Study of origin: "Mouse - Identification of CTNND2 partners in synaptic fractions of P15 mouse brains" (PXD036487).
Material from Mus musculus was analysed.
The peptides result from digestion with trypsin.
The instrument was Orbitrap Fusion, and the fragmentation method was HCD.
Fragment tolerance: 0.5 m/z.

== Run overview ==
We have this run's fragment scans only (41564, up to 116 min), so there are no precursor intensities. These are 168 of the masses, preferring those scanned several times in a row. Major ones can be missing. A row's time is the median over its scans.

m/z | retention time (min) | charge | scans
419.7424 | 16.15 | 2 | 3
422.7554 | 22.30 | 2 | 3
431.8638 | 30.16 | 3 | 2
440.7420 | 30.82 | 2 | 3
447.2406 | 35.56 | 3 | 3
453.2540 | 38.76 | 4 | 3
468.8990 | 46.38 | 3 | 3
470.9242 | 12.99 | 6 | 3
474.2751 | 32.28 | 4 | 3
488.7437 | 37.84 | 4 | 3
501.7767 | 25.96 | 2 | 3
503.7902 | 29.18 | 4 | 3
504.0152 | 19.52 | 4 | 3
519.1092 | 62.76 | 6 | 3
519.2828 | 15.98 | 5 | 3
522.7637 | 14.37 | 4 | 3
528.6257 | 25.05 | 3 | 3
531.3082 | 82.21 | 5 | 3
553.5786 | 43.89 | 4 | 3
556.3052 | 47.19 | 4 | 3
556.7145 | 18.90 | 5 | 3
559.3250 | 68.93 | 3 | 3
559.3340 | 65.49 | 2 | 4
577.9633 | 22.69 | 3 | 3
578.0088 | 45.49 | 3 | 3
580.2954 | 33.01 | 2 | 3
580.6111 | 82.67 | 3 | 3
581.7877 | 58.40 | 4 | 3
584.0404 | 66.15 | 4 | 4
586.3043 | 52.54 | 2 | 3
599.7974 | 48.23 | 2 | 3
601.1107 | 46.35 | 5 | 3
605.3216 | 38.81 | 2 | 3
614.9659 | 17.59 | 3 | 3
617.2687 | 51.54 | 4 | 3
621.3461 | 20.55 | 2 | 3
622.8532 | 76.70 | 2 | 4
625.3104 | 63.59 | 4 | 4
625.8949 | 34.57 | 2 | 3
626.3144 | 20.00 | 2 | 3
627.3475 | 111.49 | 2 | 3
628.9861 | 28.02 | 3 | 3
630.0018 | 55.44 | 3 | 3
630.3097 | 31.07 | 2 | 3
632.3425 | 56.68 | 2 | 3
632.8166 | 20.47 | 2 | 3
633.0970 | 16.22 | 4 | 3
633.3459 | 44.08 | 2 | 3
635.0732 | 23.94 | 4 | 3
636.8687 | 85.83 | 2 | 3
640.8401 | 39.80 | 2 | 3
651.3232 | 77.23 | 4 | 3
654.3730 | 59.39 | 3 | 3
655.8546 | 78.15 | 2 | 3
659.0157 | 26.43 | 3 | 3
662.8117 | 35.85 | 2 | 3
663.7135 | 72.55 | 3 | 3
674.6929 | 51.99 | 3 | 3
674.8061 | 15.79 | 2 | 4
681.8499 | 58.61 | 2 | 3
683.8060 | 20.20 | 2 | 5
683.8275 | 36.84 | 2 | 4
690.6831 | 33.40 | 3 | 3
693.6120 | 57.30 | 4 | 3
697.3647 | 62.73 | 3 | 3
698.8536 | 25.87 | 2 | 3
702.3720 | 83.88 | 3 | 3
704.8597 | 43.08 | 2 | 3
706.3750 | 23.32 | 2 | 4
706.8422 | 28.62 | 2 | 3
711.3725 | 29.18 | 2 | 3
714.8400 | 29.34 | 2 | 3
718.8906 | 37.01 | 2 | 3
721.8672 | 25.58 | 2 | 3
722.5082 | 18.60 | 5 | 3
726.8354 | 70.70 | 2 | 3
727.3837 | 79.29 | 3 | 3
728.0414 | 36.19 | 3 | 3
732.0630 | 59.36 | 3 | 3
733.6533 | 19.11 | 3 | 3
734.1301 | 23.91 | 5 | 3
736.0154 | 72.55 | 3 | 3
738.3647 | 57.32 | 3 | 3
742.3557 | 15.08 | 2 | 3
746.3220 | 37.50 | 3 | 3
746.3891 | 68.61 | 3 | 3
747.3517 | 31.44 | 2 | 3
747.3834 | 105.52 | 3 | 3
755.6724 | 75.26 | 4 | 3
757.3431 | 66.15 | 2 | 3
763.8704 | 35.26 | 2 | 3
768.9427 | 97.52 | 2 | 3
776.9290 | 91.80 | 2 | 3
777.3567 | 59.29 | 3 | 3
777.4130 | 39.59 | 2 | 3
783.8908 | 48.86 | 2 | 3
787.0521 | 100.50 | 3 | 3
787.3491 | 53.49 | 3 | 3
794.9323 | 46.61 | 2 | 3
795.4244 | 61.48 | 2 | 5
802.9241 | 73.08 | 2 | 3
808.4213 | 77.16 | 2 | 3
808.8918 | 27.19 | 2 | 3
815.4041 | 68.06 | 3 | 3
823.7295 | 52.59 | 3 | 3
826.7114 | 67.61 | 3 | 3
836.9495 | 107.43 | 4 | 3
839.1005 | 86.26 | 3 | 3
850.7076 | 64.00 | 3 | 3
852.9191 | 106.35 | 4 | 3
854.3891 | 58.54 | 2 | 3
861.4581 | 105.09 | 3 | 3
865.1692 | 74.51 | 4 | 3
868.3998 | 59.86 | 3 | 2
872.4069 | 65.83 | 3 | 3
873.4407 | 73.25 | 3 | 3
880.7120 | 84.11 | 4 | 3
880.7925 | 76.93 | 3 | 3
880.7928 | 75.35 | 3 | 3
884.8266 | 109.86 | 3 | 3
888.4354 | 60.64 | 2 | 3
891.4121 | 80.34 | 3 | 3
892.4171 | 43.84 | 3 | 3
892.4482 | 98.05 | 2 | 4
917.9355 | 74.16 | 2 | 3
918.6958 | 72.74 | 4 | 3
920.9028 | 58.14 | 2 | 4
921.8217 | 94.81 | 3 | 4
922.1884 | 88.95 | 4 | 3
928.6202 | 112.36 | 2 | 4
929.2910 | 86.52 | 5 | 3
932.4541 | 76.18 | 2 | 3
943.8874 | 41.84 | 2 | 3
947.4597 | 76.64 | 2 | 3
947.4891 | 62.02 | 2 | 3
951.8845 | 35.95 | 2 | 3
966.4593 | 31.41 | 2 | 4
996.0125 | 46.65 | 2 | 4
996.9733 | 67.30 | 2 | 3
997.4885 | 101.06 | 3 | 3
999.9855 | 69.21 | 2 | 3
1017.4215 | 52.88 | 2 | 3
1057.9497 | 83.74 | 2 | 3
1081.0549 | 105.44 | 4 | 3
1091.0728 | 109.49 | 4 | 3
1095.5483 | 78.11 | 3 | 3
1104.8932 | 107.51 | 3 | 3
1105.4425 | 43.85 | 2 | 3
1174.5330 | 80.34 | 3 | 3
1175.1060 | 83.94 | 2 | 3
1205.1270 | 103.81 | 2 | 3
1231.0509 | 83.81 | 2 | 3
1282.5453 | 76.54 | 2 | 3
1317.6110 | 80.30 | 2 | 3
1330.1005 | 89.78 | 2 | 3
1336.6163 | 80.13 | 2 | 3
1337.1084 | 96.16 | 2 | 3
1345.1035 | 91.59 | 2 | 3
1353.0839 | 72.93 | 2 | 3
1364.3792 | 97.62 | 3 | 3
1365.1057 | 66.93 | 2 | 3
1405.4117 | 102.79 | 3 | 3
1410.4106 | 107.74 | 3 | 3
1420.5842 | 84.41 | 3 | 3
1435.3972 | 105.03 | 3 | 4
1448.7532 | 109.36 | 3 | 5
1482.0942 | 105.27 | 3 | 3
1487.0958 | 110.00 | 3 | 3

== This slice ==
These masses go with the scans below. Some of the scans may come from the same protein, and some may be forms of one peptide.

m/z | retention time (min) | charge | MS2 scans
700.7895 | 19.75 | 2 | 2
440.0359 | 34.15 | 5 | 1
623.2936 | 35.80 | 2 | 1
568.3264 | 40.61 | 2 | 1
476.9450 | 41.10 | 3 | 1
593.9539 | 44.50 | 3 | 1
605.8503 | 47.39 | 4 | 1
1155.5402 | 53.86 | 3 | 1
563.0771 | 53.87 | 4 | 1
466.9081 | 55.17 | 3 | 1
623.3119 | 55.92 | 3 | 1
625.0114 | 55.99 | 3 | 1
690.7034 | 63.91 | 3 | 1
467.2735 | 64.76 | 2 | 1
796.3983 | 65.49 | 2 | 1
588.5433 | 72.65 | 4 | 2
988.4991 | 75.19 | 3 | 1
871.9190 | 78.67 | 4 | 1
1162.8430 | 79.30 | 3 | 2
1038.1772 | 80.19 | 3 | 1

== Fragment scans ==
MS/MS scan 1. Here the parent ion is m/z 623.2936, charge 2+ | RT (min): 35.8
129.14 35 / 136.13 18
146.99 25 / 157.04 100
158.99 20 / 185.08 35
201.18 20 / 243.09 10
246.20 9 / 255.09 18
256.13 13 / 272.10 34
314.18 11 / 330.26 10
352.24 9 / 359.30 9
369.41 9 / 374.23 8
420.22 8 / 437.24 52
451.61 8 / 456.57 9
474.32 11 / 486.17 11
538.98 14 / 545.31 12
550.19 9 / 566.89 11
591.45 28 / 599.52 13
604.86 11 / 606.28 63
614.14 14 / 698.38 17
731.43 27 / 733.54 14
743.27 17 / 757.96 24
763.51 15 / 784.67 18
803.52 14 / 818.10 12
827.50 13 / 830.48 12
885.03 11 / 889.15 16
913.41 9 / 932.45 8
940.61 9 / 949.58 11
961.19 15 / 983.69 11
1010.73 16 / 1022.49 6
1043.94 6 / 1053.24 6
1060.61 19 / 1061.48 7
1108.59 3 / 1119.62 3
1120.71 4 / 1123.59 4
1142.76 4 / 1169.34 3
Likeliest peptide: not identified

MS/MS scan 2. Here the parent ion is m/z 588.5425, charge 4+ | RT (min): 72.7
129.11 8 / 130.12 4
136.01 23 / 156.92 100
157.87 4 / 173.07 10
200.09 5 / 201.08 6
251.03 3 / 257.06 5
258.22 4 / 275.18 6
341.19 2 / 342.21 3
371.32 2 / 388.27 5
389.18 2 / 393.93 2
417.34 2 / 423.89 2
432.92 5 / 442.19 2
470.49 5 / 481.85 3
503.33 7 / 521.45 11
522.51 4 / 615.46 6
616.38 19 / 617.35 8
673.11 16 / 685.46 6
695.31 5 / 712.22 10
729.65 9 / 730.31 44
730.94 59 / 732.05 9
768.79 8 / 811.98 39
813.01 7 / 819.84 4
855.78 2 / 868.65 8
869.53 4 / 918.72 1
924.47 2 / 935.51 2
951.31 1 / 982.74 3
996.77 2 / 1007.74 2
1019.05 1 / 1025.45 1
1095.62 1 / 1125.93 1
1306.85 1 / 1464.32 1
Likeliest peptide: RERDLELEMGDDYILDLQK (99%)
Explained peaks:
ion	m/z
Y immonium	136.01
y2-H2O	257.06
y2	275.18
y3-NH3	371.32
y3	388.27
b3	442.19
y4	503.33
b8++	521.45
b10++	615.46
y5	616.38
y5 iso1	617.35
b11++	673.11
y12-NH3++ or y6-NH3	712.22
y6	729.65
b12++	730.31
b13++	811.98
b14++	868.65
b16++	982.74

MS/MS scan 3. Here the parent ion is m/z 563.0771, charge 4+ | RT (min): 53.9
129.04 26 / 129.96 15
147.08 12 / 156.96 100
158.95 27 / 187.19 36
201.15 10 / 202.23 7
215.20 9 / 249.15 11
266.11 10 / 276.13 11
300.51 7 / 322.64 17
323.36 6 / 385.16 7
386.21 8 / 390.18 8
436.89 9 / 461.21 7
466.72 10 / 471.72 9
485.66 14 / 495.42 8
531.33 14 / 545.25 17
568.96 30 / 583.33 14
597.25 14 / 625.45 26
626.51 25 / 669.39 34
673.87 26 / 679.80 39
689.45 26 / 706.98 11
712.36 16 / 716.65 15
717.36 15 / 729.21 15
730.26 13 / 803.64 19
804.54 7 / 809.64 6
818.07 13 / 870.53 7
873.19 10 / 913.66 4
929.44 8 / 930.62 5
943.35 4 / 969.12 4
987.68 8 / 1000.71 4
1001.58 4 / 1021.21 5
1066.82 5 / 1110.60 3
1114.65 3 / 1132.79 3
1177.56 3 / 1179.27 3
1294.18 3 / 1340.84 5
Likeliest peptide: HQVQLLGRGFIAGIDLKQQK (99%)
Explained peaks:
ion	m/z
y1-H2O	129.04
y1	147.08
b2-NH3	249.15
b2	266.11
y5++	322.64
y3-H2O	385.16
y3-NH3	386.21
y7++	436.89
b8++	466.72
b9++	495.42
y4	531.33
b10++	568.96
b11++	625.45
b13++	689.45
b15++	803.64
y8	929.44
y8 iso1	930.62
y17++	943.35
y9	1000.71

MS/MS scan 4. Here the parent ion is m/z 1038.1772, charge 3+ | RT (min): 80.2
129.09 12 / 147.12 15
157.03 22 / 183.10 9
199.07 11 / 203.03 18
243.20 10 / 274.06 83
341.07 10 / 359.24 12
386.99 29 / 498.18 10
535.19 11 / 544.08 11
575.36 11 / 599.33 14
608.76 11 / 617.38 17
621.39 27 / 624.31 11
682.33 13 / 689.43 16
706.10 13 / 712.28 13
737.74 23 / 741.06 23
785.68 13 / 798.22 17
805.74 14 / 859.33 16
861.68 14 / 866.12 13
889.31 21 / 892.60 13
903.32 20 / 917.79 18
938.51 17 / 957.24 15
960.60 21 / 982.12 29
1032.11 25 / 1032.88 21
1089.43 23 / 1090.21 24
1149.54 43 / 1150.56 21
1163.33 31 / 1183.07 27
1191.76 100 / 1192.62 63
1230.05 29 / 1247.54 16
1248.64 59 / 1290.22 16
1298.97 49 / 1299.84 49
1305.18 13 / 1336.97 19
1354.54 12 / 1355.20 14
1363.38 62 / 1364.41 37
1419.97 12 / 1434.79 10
Likeliest peptide: SDALETLGFLNHYQMKNPNGPYPYTLK as its M+1 isotope (30%); else SDALETLGFLN(deam)HYQMKNPNGPYPYTLK (20%); else SDALETLGFLNHYQMKNPN(deam)GPYPYTLK (15%); else SDALETLGFLNHYQMKN(deam)PNGPYPYTLK (10%)
Explained peaks for the leading candidate:
ion	m/z
y1-H2O	129.09
y1	147.12
b2	203.03
y2-NH3	243.20
b3	274.06
b4	386.99
b5-H2O	498.18
y10++	575.36
b6	617.38
y5	621.39
b7-H2O	712.28
y8	938.51
b17++	982.12
p-H2O+++	1032.11
y18++	1089.43
y10	1149.54
y10 iso1	1150.56
y19++	1163.33
y20++	1191.76
y22++	1298.97
y23++	1363.38
y24++	1419.97

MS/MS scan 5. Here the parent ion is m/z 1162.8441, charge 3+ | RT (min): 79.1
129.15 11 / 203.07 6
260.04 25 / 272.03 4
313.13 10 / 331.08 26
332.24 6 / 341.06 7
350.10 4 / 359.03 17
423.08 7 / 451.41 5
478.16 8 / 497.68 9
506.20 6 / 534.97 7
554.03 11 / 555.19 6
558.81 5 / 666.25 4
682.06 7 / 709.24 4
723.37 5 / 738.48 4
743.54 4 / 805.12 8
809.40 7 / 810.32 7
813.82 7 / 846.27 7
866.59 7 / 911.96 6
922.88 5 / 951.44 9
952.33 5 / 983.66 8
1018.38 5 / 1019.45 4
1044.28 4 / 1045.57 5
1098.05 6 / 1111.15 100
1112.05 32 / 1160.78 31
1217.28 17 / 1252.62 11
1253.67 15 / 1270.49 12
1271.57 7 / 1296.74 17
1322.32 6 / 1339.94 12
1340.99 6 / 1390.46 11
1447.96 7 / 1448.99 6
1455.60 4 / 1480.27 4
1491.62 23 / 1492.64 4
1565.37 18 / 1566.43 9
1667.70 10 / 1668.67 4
Likeliest peptide: SDGVFSDTSSAIVPSTHMPDANPEFSSGEMQMK (99%)
Explained peaks:
ion	m/z
y1-H2O	129.15
b2	203.07
b3	260.04
a4	331.08
b4-H2O	341.06
b4	359.03
a5	478.16
b5	506.20
y5	666.25
y6	723.37
b8	809.40
y9	1044.28
y20++	1111.15
y21++	1160.78
y22++	1217.28
y23++	1252.62
y11	1270.49
y11 iso1	1271.57
y25++	1339.94
y26++	1390.46
y13	1455.60
y28++	1491.62
y15	1667.70
y15 iso1	1668.67

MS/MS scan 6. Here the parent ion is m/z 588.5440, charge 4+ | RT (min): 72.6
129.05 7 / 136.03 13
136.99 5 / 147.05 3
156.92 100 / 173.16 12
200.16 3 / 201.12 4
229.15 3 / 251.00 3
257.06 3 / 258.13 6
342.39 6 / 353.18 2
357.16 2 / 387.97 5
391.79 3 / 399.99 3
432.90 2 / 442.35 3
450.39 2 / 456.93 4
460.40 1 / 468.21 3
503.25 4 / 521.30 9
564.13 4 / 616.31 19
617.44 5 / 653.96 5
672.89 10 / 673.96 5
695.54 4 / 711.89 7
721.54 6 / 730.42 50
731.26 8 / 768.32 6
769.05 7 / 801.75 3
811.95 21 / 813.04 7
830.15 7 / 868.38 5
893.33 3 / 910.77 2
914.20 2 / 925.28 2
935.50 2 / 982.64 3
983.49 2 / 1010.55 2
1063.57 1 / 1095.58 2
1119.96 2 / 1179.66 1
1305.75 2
Same precursor as scan 2 and at about the same time. Recurring here: that scan's b8++, b11++, b12++, b13++, b14++, b16++, y4 and y5.
Likeliest peptide: RERDLELEMGDDYILDLQK (99%)
Explained peaks:
ion	m/z
Y immonium	136.03
y1	147.05
y2-H2O	257.06
b3	442.35
b7++	456.93
y4	503.25
b8++	521.30
y5	616.31
y5 iso1	617.44
b11++	672.89
b12++	730.42
b13++	811.95
b14++	868.38
b16++	982.64
y10	1179.66

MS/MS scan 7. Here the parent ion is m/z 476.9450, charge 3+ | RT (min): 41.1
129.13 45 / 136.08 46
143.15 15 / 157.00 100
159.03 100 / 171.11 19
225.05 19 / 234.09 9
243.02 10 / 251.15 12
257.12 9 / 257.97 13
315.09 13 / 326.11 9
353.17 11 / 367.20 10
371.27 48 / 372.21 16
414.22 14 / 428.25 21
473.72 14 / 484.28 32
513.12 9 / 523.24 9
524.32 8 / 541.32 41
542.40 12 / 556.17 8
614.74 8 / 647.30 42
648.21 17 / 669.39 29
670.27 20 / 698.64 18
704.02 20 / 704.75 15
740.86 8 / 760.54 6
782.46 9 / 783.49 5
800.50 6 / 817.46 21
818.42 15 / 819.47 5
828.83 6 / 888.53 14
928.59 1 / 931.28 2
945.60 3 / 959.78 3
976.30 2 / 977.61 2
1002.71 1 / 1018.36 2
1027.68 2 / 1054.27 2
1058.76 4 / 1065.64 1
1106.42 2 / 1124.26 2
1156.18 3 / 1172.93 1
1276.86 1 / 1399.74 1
Likeliest peptide: KELGIAGLYLHSK (99%)
Explained peaks:
ion	m/z
y1-H2O	129.13
Y immonium	136.08
y2	234.09
b7-H2O++	326.11
y3-H2O or b3-H2O	353.17
b3 or y3	371.27
b4	428.25
b9++	473.72
y4	484.28
b5-H2O	523.24
b5	541.32
b5 iso1	542.40
y5	647.30
y5 iso1	648.21
b7	669.39
y6	760.54
b8	782.46
b8 iso1	783.49
y7-NH3	800.50
y7	817.46
y8	888.53
b9	945.60

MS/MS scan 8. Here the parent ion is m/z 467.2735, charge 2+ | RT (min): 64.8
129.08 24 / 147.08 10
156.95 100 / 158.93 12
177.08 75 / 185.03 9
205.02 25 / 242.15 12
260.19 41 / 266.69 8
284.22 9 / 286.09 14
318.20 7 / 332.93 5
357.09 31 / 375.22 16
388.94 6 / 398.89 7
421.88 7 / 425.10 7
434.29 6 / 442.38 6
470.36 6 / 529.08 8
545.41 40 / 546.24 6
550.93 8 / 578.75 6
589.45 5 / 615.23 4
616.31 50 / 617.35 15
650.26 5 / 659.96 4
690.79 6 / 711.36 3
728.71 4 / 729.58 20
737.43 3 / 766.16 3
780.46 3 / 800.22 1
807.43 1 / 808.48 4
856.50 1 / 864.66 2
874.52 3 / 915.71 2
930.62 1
Likeliest peptide: GFIAGIDLK (99%)
Explained peaks:
ion	m/z
y1-H2O	129.08
y1	147.08
a2	177.08
b2	205.02
y2-H2O	242.15
y2	260.19
b3	318.20
y3	375.22
y4-H2O	470.36
y5	545.41
y5 iso1	546.24
y6	616.31
y6 iso1	617.35
y7-H2O	711.36
y7	729.58

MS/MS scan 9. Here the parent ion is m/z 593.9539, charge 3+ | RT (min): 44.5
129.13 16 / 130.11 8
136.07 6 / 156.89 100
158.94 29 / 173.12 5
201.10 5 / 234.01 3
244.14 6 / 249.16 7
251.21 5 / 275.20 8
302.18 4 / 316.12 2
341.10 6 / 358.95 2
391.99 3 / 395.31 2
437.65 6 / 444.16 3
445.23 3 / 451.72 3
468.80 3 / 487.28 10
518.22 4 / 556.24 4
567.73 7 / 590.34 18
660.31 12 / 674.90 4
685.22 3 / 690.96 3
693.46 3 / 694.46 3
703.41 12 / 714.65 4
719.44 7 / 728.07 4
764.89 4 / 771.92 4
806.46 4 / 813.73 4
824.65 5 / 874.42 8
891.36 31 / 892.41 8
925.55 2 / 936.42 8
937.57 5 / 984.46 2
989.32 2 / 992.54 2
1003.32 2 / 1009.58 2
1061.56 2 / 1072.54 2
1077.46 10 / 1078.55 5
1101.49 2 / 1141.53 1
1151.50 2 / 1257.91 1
Likeliest peptide: NFRVSDGDWICPDKK (99%)
Explained peaks:
ion	m/z
y1-H2O	129.13
W immonium	158.94
y2	275.20
y7++	445.23
y4	487.28
y5	590.34
y6	703.41
b6	719.44
b8	891.36
b8 iso1	892.41
y9	1061.56
b9	1077.46
b9 iso1	1078.55

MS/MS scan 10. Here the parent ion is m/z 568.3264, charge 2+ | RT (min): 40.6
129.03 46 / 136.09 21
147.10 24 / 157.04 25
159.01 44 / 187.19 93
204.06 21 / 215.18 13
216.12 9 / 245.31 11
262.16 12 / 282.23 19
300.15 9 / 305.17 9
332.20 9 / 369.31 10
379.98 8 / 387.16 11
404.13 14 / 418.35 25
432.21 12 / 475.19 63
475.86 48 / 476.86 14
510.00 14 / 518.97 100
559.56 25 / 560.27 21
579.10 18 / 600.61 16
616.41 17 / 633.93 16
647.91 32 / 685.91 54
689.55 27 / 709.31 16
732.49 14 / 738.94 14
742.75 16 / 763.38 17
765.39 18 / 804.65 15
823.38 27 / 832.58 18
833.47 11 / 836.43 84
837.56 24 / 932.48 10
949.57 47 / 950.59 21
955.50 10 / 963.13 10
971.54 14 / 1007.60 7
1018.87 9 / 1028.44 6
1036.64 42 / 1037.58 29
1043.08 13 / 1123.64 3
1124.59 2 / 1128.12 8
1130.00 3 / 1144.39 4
Likeliest peptide: VSLFERVTGK (99%)
Explained peaks:
ion	m/z
y1-H2O	129.03
y1	147.10
a2	159.01
b2	187.19
y2	204.06
b3-H2O	282.23
b3	300.15
y3	305.17
y4-NH3	387.16
y4	404.13
y8++	475.19
y9++	518.97
p-H2O++	559.56
y5	560.27
y6	689.55
b6	732.49
y7	836.43
y7 iso1	837.56
b8	932.48
y8	949.57
y8 iso1	950.59
b9-H2O	971.54
y9	1036.64
y9 iso1	1037.58

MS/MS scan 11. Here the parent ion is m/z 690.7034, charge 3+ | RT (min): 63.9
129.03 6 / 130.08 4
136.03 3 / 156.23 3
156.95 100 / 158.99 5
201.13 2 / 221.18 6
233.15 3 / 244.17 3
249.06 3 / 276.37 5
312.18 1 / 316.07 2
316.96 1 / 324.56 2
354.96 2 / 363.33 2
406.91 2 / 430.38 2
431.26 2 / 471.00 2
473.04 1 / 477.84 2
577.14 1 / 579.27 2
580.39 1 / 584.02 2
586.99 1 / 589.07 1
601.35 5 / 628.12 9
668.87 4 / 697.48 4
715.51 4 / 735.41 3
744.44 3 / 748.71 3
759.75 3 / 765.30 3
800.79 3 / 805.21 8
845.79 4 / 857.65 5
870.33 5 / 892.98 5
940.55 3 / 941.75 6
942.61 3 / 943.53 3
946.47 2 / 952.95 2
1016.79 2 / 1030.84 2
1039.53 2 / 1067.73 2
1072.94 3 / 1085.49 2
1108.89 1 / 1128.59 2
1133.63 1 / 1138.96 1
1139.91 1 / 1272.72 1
Likeliest peptide: TSPAGGTWSSVVSGVPRLSPK (99%)
Explained peaks:
ion	m/z
y1-H2O	129.03
W immonium	158.99
y2	244.17
y19+++	628.12
y6	697.48
y15++	800.79
b17-H2O++	805.21
y17++	857.65
y18++	892.98
y9	940.55
y19++	941.75
y10	1039.53

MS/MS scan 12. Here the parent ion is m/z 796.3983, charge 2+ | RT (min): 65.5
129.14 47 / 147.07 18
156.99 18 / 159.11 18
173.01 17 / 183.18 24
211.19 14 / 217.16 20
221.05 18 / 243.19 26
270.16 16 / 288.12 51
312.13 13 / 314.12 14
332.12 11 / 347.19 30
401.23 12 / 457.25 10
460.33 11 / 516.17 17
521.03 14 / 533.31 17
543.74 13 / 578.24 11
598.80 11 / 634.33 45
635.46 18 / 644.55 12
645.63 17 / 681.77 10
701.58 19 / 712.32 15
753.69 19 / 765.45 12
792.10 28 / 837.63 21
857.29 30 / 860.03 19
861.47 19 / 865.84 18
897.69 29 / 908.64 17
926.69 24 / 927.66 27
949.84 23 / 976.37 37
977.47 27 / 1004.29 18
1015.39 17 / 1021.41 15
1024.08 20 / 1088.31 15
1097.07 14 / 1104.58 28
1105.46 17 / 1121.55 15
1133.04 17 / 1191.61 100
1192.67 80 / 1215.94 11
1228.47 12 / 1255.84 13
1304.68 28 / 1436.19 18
Likeliest peptide: GVMLSQDNITWTAR (99%)
Explained peaks:
ion	m/z
a2	129.14
W immonium	159.11
b3-H2O	270.16
b3	288.12
y3	347.19
b4	401.23
a5	460.33
y4	533.31
y5	634.33
y5 iso1	635.46
y7	861.47
y8	976.37
y8 iso1	977.47
y9	1104.58
y9 iso1	1105.46
y10	1191.61
y10 iso1	1192.67
y11	1304.68

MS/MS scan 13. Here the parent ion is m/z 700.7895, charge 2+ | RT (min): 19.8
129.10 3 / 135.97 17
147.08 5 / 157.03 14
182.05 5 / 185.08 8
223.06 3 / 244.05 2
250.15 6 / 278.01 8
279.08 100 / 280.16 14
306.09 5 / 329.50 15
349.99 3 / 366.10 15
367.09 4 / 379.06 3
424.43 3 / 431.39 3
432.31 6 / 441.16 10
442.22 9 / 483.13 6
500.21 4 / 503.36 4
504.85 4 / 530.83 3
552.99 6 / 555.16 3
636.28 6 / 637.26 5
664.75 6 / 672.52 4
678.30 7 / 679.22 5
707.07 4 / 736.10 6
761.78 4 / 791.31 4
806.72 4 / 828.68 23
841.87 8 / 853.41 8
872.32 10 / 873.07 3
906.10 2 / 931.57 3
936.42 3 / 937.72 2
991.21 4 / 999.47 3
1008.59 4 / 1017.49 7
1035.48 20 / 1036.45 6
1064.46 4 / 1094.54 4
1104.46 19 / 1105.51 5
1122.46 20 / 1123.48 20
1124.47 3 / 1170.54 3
Likeliest peptide: not identified

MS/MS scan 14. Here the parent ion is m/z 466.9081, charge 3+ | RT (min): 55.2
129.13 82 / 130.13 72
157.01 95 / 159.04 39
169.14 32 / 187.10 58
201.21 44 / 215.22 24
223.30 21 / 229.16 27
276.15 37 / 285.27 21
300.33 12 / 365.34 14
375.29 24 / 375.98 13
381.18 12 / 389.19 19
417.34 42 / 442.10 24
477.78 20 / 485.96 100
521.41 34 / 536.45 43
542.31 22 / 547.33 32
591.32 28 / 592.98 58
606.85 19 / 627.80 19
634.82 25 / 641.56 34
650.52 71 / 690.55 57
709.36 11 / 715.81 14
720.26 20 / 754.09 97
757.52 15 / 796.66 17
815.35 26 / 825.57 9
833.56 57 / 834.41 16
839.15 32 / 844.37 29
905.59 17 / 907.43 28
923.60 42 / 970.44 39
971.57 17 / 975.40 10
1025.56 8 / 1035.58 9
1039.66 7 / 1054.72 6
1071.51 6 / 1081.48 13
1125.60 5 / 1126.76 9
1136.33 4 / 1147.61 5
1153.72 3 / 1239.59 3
Likeliest peptide: VDLTHLESEVEK (99%)
Explained peaks:
ion	m/z
y1-H2O	129.13
a2	187.10
b2	215.22
y2	276.15
a3	300.33
y3	375.29
y7++	417.34
y8++	485.96
y9++	536.45
y5	591.32
y10++	592.98
y11++	650.52
y6	720.26
y7	833.56
y7 iso1	834.41
y8	970.44
y8 iso1	971.57
y9	1071.51

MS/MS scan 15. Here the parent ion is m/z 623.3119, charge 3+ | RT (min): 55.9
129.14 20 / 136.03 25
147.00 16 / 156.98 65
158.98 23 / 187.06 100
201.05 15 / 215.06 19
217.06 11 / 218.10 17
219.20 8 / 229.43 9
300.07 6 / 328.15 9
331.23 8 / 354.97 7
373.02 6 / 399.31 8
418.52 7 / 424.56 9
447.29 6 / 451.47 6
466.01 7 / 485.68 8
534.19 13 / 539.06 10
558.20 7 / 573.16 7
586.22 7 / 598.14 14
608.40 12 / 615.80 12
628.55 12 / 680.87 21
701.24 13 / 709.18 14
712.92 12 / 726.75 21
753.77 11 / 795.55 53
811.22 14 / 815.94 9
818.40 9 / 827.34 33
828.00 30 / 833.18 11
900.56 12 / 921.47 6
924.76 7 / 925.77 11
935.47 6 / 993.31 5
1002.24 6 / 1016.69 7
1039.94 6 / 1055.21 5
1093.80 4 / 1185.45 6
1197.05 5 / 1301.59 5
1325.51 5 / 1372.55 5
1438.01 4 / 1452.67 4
Likeliest peptide: none found

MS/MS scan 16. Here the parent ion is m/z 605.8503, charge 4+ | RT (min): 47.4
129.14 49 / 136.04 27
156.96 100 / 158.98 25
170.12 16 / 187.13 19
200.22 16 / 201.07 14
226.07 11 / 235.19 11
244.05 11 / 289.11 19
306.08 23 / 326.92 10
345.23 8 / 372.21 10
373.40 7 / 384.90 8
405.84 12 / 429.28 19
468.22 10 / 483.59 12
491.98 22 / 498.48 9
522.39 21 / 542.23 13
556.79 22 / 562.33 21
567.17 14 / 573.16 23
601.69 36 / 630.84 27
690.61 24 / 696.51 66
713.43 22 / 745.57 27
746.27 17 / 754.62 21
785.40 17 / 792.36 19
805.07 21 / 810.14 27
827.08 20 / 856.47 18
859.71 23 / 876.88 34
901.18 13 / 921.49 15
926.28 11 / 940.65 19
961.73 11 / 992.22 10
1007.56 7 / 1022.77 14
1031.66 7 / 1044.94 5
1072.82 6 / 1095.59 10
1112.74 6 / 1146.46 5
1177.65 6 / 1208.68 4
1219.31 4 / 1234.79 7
Likeliest peptide: WFPTHVQVTVLQAKDLKPKGK (99%)
Explained peaks:
ion	m/z
y1-H2O	129.14
y2-NH3	187.13
a2	306.08
b6++	384.90
y4	429.28
b8++	498.48
y10++	556.79
p-H2O++++	601.69
y19+++	696.51
y13++	713.43
b13-H2O++ or y20+++	745.57
y7	785.40
y15++	827.08
y16++	876.88
b18++	1044.94
y10	1112.74
b10-H2O	1177.65
y11-NH3	1208.68

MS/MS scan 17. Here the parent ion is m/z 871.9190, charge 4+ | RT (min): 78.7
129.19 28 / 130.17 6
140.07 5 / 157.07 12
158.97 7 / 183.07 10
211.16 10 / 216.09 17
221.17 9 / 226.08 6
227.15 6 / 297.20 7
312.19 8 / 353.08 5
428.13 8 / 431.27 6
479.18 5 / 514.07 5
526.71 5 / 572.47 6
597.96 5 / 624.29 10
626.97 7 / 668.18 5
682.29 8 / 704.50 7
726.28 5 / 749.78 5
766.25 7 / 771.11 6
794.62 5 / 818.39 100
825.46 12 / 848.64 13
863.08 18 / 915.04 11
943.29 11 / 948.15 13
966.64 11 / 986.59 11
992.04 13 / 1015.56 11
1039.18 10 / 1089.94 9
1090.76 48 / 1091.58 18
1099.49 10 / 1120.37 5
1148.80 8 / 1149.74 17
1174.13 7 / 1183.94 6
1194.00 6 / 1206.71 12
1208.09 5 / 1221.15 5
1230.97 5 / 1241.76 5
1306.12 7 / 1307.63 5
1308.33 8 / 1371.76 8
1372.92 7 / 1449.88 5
Likeliest peptide: SKPGAAMVEMADGYAVDRAITHLNNN(deam)FMFGQK (30%); else SKPGAAMVEMADGYAVDRAITHLNN(deam)NFMFGQK (30%); else SKPGAAMVEMADGYAVDRAITHLN(deam)NNFMFGQK (10%); else SKPGAAMVEMADGYAVDRAITHLNNNFMFGQK as its M+1 isotope (10%)
Explained peaks for the leading candidate:
ion	m/z
y1-H2O	129.19
b3++	157.07
b2	216.09
b5++	221.17
y4	479.18
y12++	726.28
y14++	818.39
y25+++	948.15
y8	986.59
y26+++	992.04
y27+++	1015.56
y18++	1039.18
y30+++	1090.76
y21++	1206.71

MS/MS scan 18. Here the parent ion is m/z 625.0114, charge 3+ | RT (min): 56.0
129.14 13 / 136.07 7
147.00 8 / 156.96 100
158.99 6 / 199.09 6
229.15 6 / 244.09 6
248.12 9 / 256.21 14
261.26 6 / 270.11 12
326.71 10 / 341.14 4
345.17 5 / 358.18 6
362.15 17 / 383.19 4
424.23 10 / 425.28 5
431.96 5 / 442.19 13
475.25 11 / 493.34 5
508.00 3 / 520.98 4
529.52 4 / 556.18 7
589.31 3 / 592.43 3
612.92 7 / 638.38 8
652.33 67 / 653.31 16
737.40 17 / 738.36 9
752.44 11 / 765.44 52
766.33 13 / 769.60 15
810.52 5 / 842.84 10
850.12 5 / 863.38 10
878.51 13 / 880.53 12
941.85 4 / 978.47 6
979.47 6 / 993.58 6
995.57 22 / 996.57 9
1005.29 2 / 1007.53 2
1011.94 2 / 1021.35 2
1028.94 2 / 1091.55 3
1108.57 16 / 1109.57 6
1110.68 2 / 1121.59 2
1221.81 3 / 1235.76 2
Likeliest peptide: RTPSPLILDQNYINTK (99%)
Explained peaks:
ion	m/z
a1 or y1-H2O	129.14
Y immonium	136.07
y1	147.00
y2	248.12
b5++	270.11
b6++	326.71
y3-NH3	345.17
y3	362.15
b7++	383.19
b4-H2O	424.23
b4	442.19
y4	475.25
y5	638.38
b6	652.33
b6 iso1	653.31
a7	737.40
y6	752.44
b7	765.44
b7 iso1	766.33
y7-NH3	863.38
b8	878.51
y7	880.53
y8-NH3	978.47
b9	993.58
y8	995.57
y8 iso1	996.57
y9-NH3	1091.55
y9	1108.57
y9 iso1	1109.57
b10	1121.59
b11	1235.76

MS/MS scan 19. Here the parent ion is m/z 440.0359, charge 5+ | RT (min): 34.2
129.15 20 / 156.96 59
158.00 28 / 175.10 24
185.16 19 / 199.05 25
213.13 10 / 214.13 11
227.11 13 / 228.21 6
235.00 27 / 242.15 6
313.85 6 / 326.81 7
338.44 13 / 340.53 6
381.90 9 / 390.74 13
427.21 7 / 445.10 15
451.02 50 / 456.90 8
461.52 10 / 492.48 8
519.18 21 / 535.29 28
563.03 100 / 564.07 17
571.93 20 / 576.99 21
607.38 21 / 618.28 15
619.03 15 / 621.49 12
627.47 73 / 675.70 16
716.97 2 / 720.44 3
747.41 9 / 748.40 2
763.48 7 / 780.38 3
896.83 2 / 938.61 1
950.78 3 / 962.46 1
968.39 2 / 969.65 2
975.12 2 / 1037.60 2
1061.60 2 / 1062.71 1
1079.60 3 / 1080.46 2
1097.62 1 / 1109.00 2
Likeliest peptide: QIDSFGVVPESGSLKSPHRR (99%)
Explained peaks:
ion	m/z
y1-H2O	156.96
y1	175.10
a2	214.13
y3++	235.00
b2	242.15
y5++	326.81
y6++	390.74
b4-NH3	427.21
y12+++	451.02
y10++	563.03
y11++	627.47
y12++	675.70
b7	747.41
b7 iso1	748.40
y6-NH3	763.48
y6	780.38
y9	1037.60

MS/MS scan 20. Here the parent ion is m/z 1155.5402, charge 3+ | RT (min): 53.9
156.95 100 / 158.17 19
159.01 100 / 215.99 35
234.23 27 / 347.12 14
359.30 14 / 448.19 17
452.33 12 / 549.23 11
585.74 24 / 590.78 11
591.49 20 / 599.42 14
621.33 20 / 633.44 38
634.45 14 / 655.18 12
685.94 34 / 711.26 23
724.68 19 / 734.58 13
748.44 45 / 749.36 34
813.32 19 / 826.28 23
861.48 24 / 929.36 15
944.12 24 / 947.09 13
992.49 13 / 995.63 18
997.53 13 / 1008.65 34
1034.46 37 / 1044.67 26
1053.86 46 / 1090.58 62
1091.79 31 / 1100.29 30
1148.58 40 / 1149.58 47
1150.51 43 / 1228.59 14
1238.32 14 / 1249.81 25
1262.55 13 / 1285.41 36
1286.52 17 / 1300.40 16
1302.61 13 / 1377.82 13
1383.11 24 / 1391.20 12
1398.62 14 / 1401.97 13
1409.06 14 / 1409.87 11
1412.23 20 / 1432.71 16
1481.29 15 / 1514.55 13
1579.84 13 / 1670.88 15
Likeliest peptide: PDSRDDQQQGASLGTSQDNSQTSSLIDGQTLSK (90%)
Explained peaks:
ion	m/z
y2	234.23
y3	347.12
y4	448.19
y6	633.44
y6 iso1	634.45
y7	748.44
b16-H2O++	813.32
y8	861.48
b18++	944.12
y20++	1034.46
b20++ or y10-NH3	1044.67
y21++	1090.58
y11	1148.58
p-H2O+++	1149.58
y12	1249.81
y25++	1262.55
b12	1285.41
b12 iso1	1286.52
b25++	1302.61
y13	1377.82
b13	1398.62

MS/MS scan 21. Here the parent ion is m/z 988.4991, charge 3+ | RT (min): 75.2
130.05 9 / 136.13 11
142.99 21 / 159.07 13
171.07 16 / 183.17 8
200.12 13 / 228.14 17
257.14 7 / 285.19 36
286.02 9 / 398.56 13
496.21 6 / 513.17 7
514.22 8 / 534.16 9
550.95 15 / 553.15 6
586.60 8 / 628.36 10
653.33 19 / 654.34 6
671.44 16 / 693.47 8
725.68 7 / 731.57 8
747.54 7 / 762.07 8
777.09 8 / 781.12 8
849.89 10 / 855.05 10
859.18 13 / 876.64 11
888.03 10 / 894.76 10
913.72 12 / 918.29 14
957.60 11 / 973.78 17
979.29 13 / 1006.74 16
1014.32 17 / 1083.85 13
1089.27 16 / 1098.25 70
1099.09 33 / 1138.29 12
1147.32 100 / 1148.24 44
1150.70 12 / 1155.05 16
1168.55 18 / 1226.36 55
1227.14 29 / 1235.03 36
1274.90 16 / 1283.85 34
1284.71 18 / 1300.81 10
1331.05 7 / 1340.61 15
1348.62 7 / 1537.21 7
Likeliest peptide: GLNLDGTPALSTLGGFSPASKPSS(ph)PREVK (55%); else GLNLDGTPALSTLGGFSPASKPS(ph)SPREVK (15%); else GLNLDGTPALSTLGGFS(ph)PASKPSSPREVK (5%); else GLNLDGTPALSTLGGFSPAS(ph)KPSSPREVK (5%)
Too few site-determining ions to place the modification firmly.
Explained peaks for the leading candidate:
ion	m/z
y1-NH3	130.05
b2	171.07
y2-H2O	228.14
b3	285.19
y6++ or b4	398.56
b5-NH3	496.21
b5	513.17
y4-NH3	514.22
b6-NH3	553.15
y5	628.36
b7-H2O	653.33
b7	671.44
y13++	725.68
b18++	849.89
b19-H2O++	876.64
y19-H3PO4++	957.60
y8	979.29
y19++	1006.74
y20-H3PO4++	1014.32
y22-H3PO4++ or y21++	1098.25
y22-H2O++	1138.29
y22++	1147.32
b24++ or b25-H3PO4++	1168.55
y24++	1226.36
y25-H3PO4++	1235.03
y25-H2O++	1274.90
y25++	1283.85
y26-H2O++	1331.05
y26++	1340.61
y27-H3PO4++	1348.62

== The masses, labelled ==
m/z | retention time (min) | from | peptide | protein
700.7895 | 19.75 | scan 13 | unassigned | -
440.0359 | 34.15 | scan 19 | QIDSFGVVPESGSLKSPHRR | Rab11fip2
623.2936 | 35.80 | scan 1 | unassigned | -
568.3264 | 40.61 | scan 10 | VSLFERVTGK | Rab11fip2
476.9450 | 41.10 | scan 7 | KELGIAGLYLHSK | Map4 (or a close relative)
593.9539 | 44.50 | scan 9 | NFRVSDGDWICPDKK | Zranb2
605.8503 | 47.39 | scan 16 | WFPTHVQVTVLQAKDLKPKGK | Rab11fip2
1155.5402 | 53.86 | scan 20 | PDSRDDQQQGASLGTSQDNSQTSSLIDGQTLSK | Acsbg1
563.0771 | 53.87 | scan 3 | HQVQLLGRGFIAGIDLKQQK | Ddx23
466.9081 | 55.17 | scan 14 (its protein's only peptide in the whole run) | VDLTHLESEVEK | Ccnl2 (rests on one peptide)
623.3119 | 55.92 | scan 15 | unassigned | -
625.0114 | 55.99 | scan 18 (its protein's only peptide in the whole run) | RTPSPLILDQNYINTK | Ccnl1 (rests on one peptide)
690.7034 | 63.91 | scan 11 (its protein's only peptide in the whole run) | TSPAGGTWSSVVSGVPRLSPK | Atxn2 (rests on one peptide)
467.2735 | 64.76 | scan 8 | GFIAGIDLK | Ddx23
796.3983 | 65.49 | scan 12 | GVMLSQDNITWTAR | Acsbg1
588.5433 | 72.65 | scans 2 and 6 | RERDLELEMGDDYILDLQK | Gtpbp4
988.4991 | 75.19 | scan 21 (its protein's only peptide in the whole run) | GLNLDGTPALSTLGGFSPASKPSS(ph)PREVK (site uncertain) | Ccnl1 (rests on one peptide)
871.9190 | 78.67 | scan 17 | SKPGAAMVEMADGYAVDRAITHLNNN(deam)FMFGQK (modification uncertain) | Hnrnpl
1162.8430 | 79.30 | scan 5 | SDGVFSDTSSAIVPSTHMPDANPEFSSGEMQMK | Rab11fip2
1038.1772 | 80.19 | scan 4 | SDALETLGFLNHYQMKNPNGPYPYTLK as its M+1 isotope (only a guess) | Hnrnpl, if the peptide is right

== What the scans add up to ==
- Scans 3 and 8: 2 peptides of Probable ATP-dependent RNA helicase DDX23 (Ddx23, D3Z0M9). These scans cover residues 293-312 of its 819 residues.
- Scans 5, 10, 16 and 19: 4 peptides of Rab11 family-interacting protein 2 (Rab11fip2, G3XA57). These scans cover residues 10-30, 176-208, 255-274 and 357-366 of its 512 residues.
- Scans 12 and 20: 2 peptides of Long-chain-fatty-acid--CoA ligase ACSBG1 (Acsbg1, Q99PU5). These scans cover residues 19-51 and 288-301 of its 721 residues.
- Scans 18 and 21: 2 peptides of Cyclin-L1 (Ccnl1, Q52KE7). These scans cover residues 169-184 and 325-353 of its 532 residues.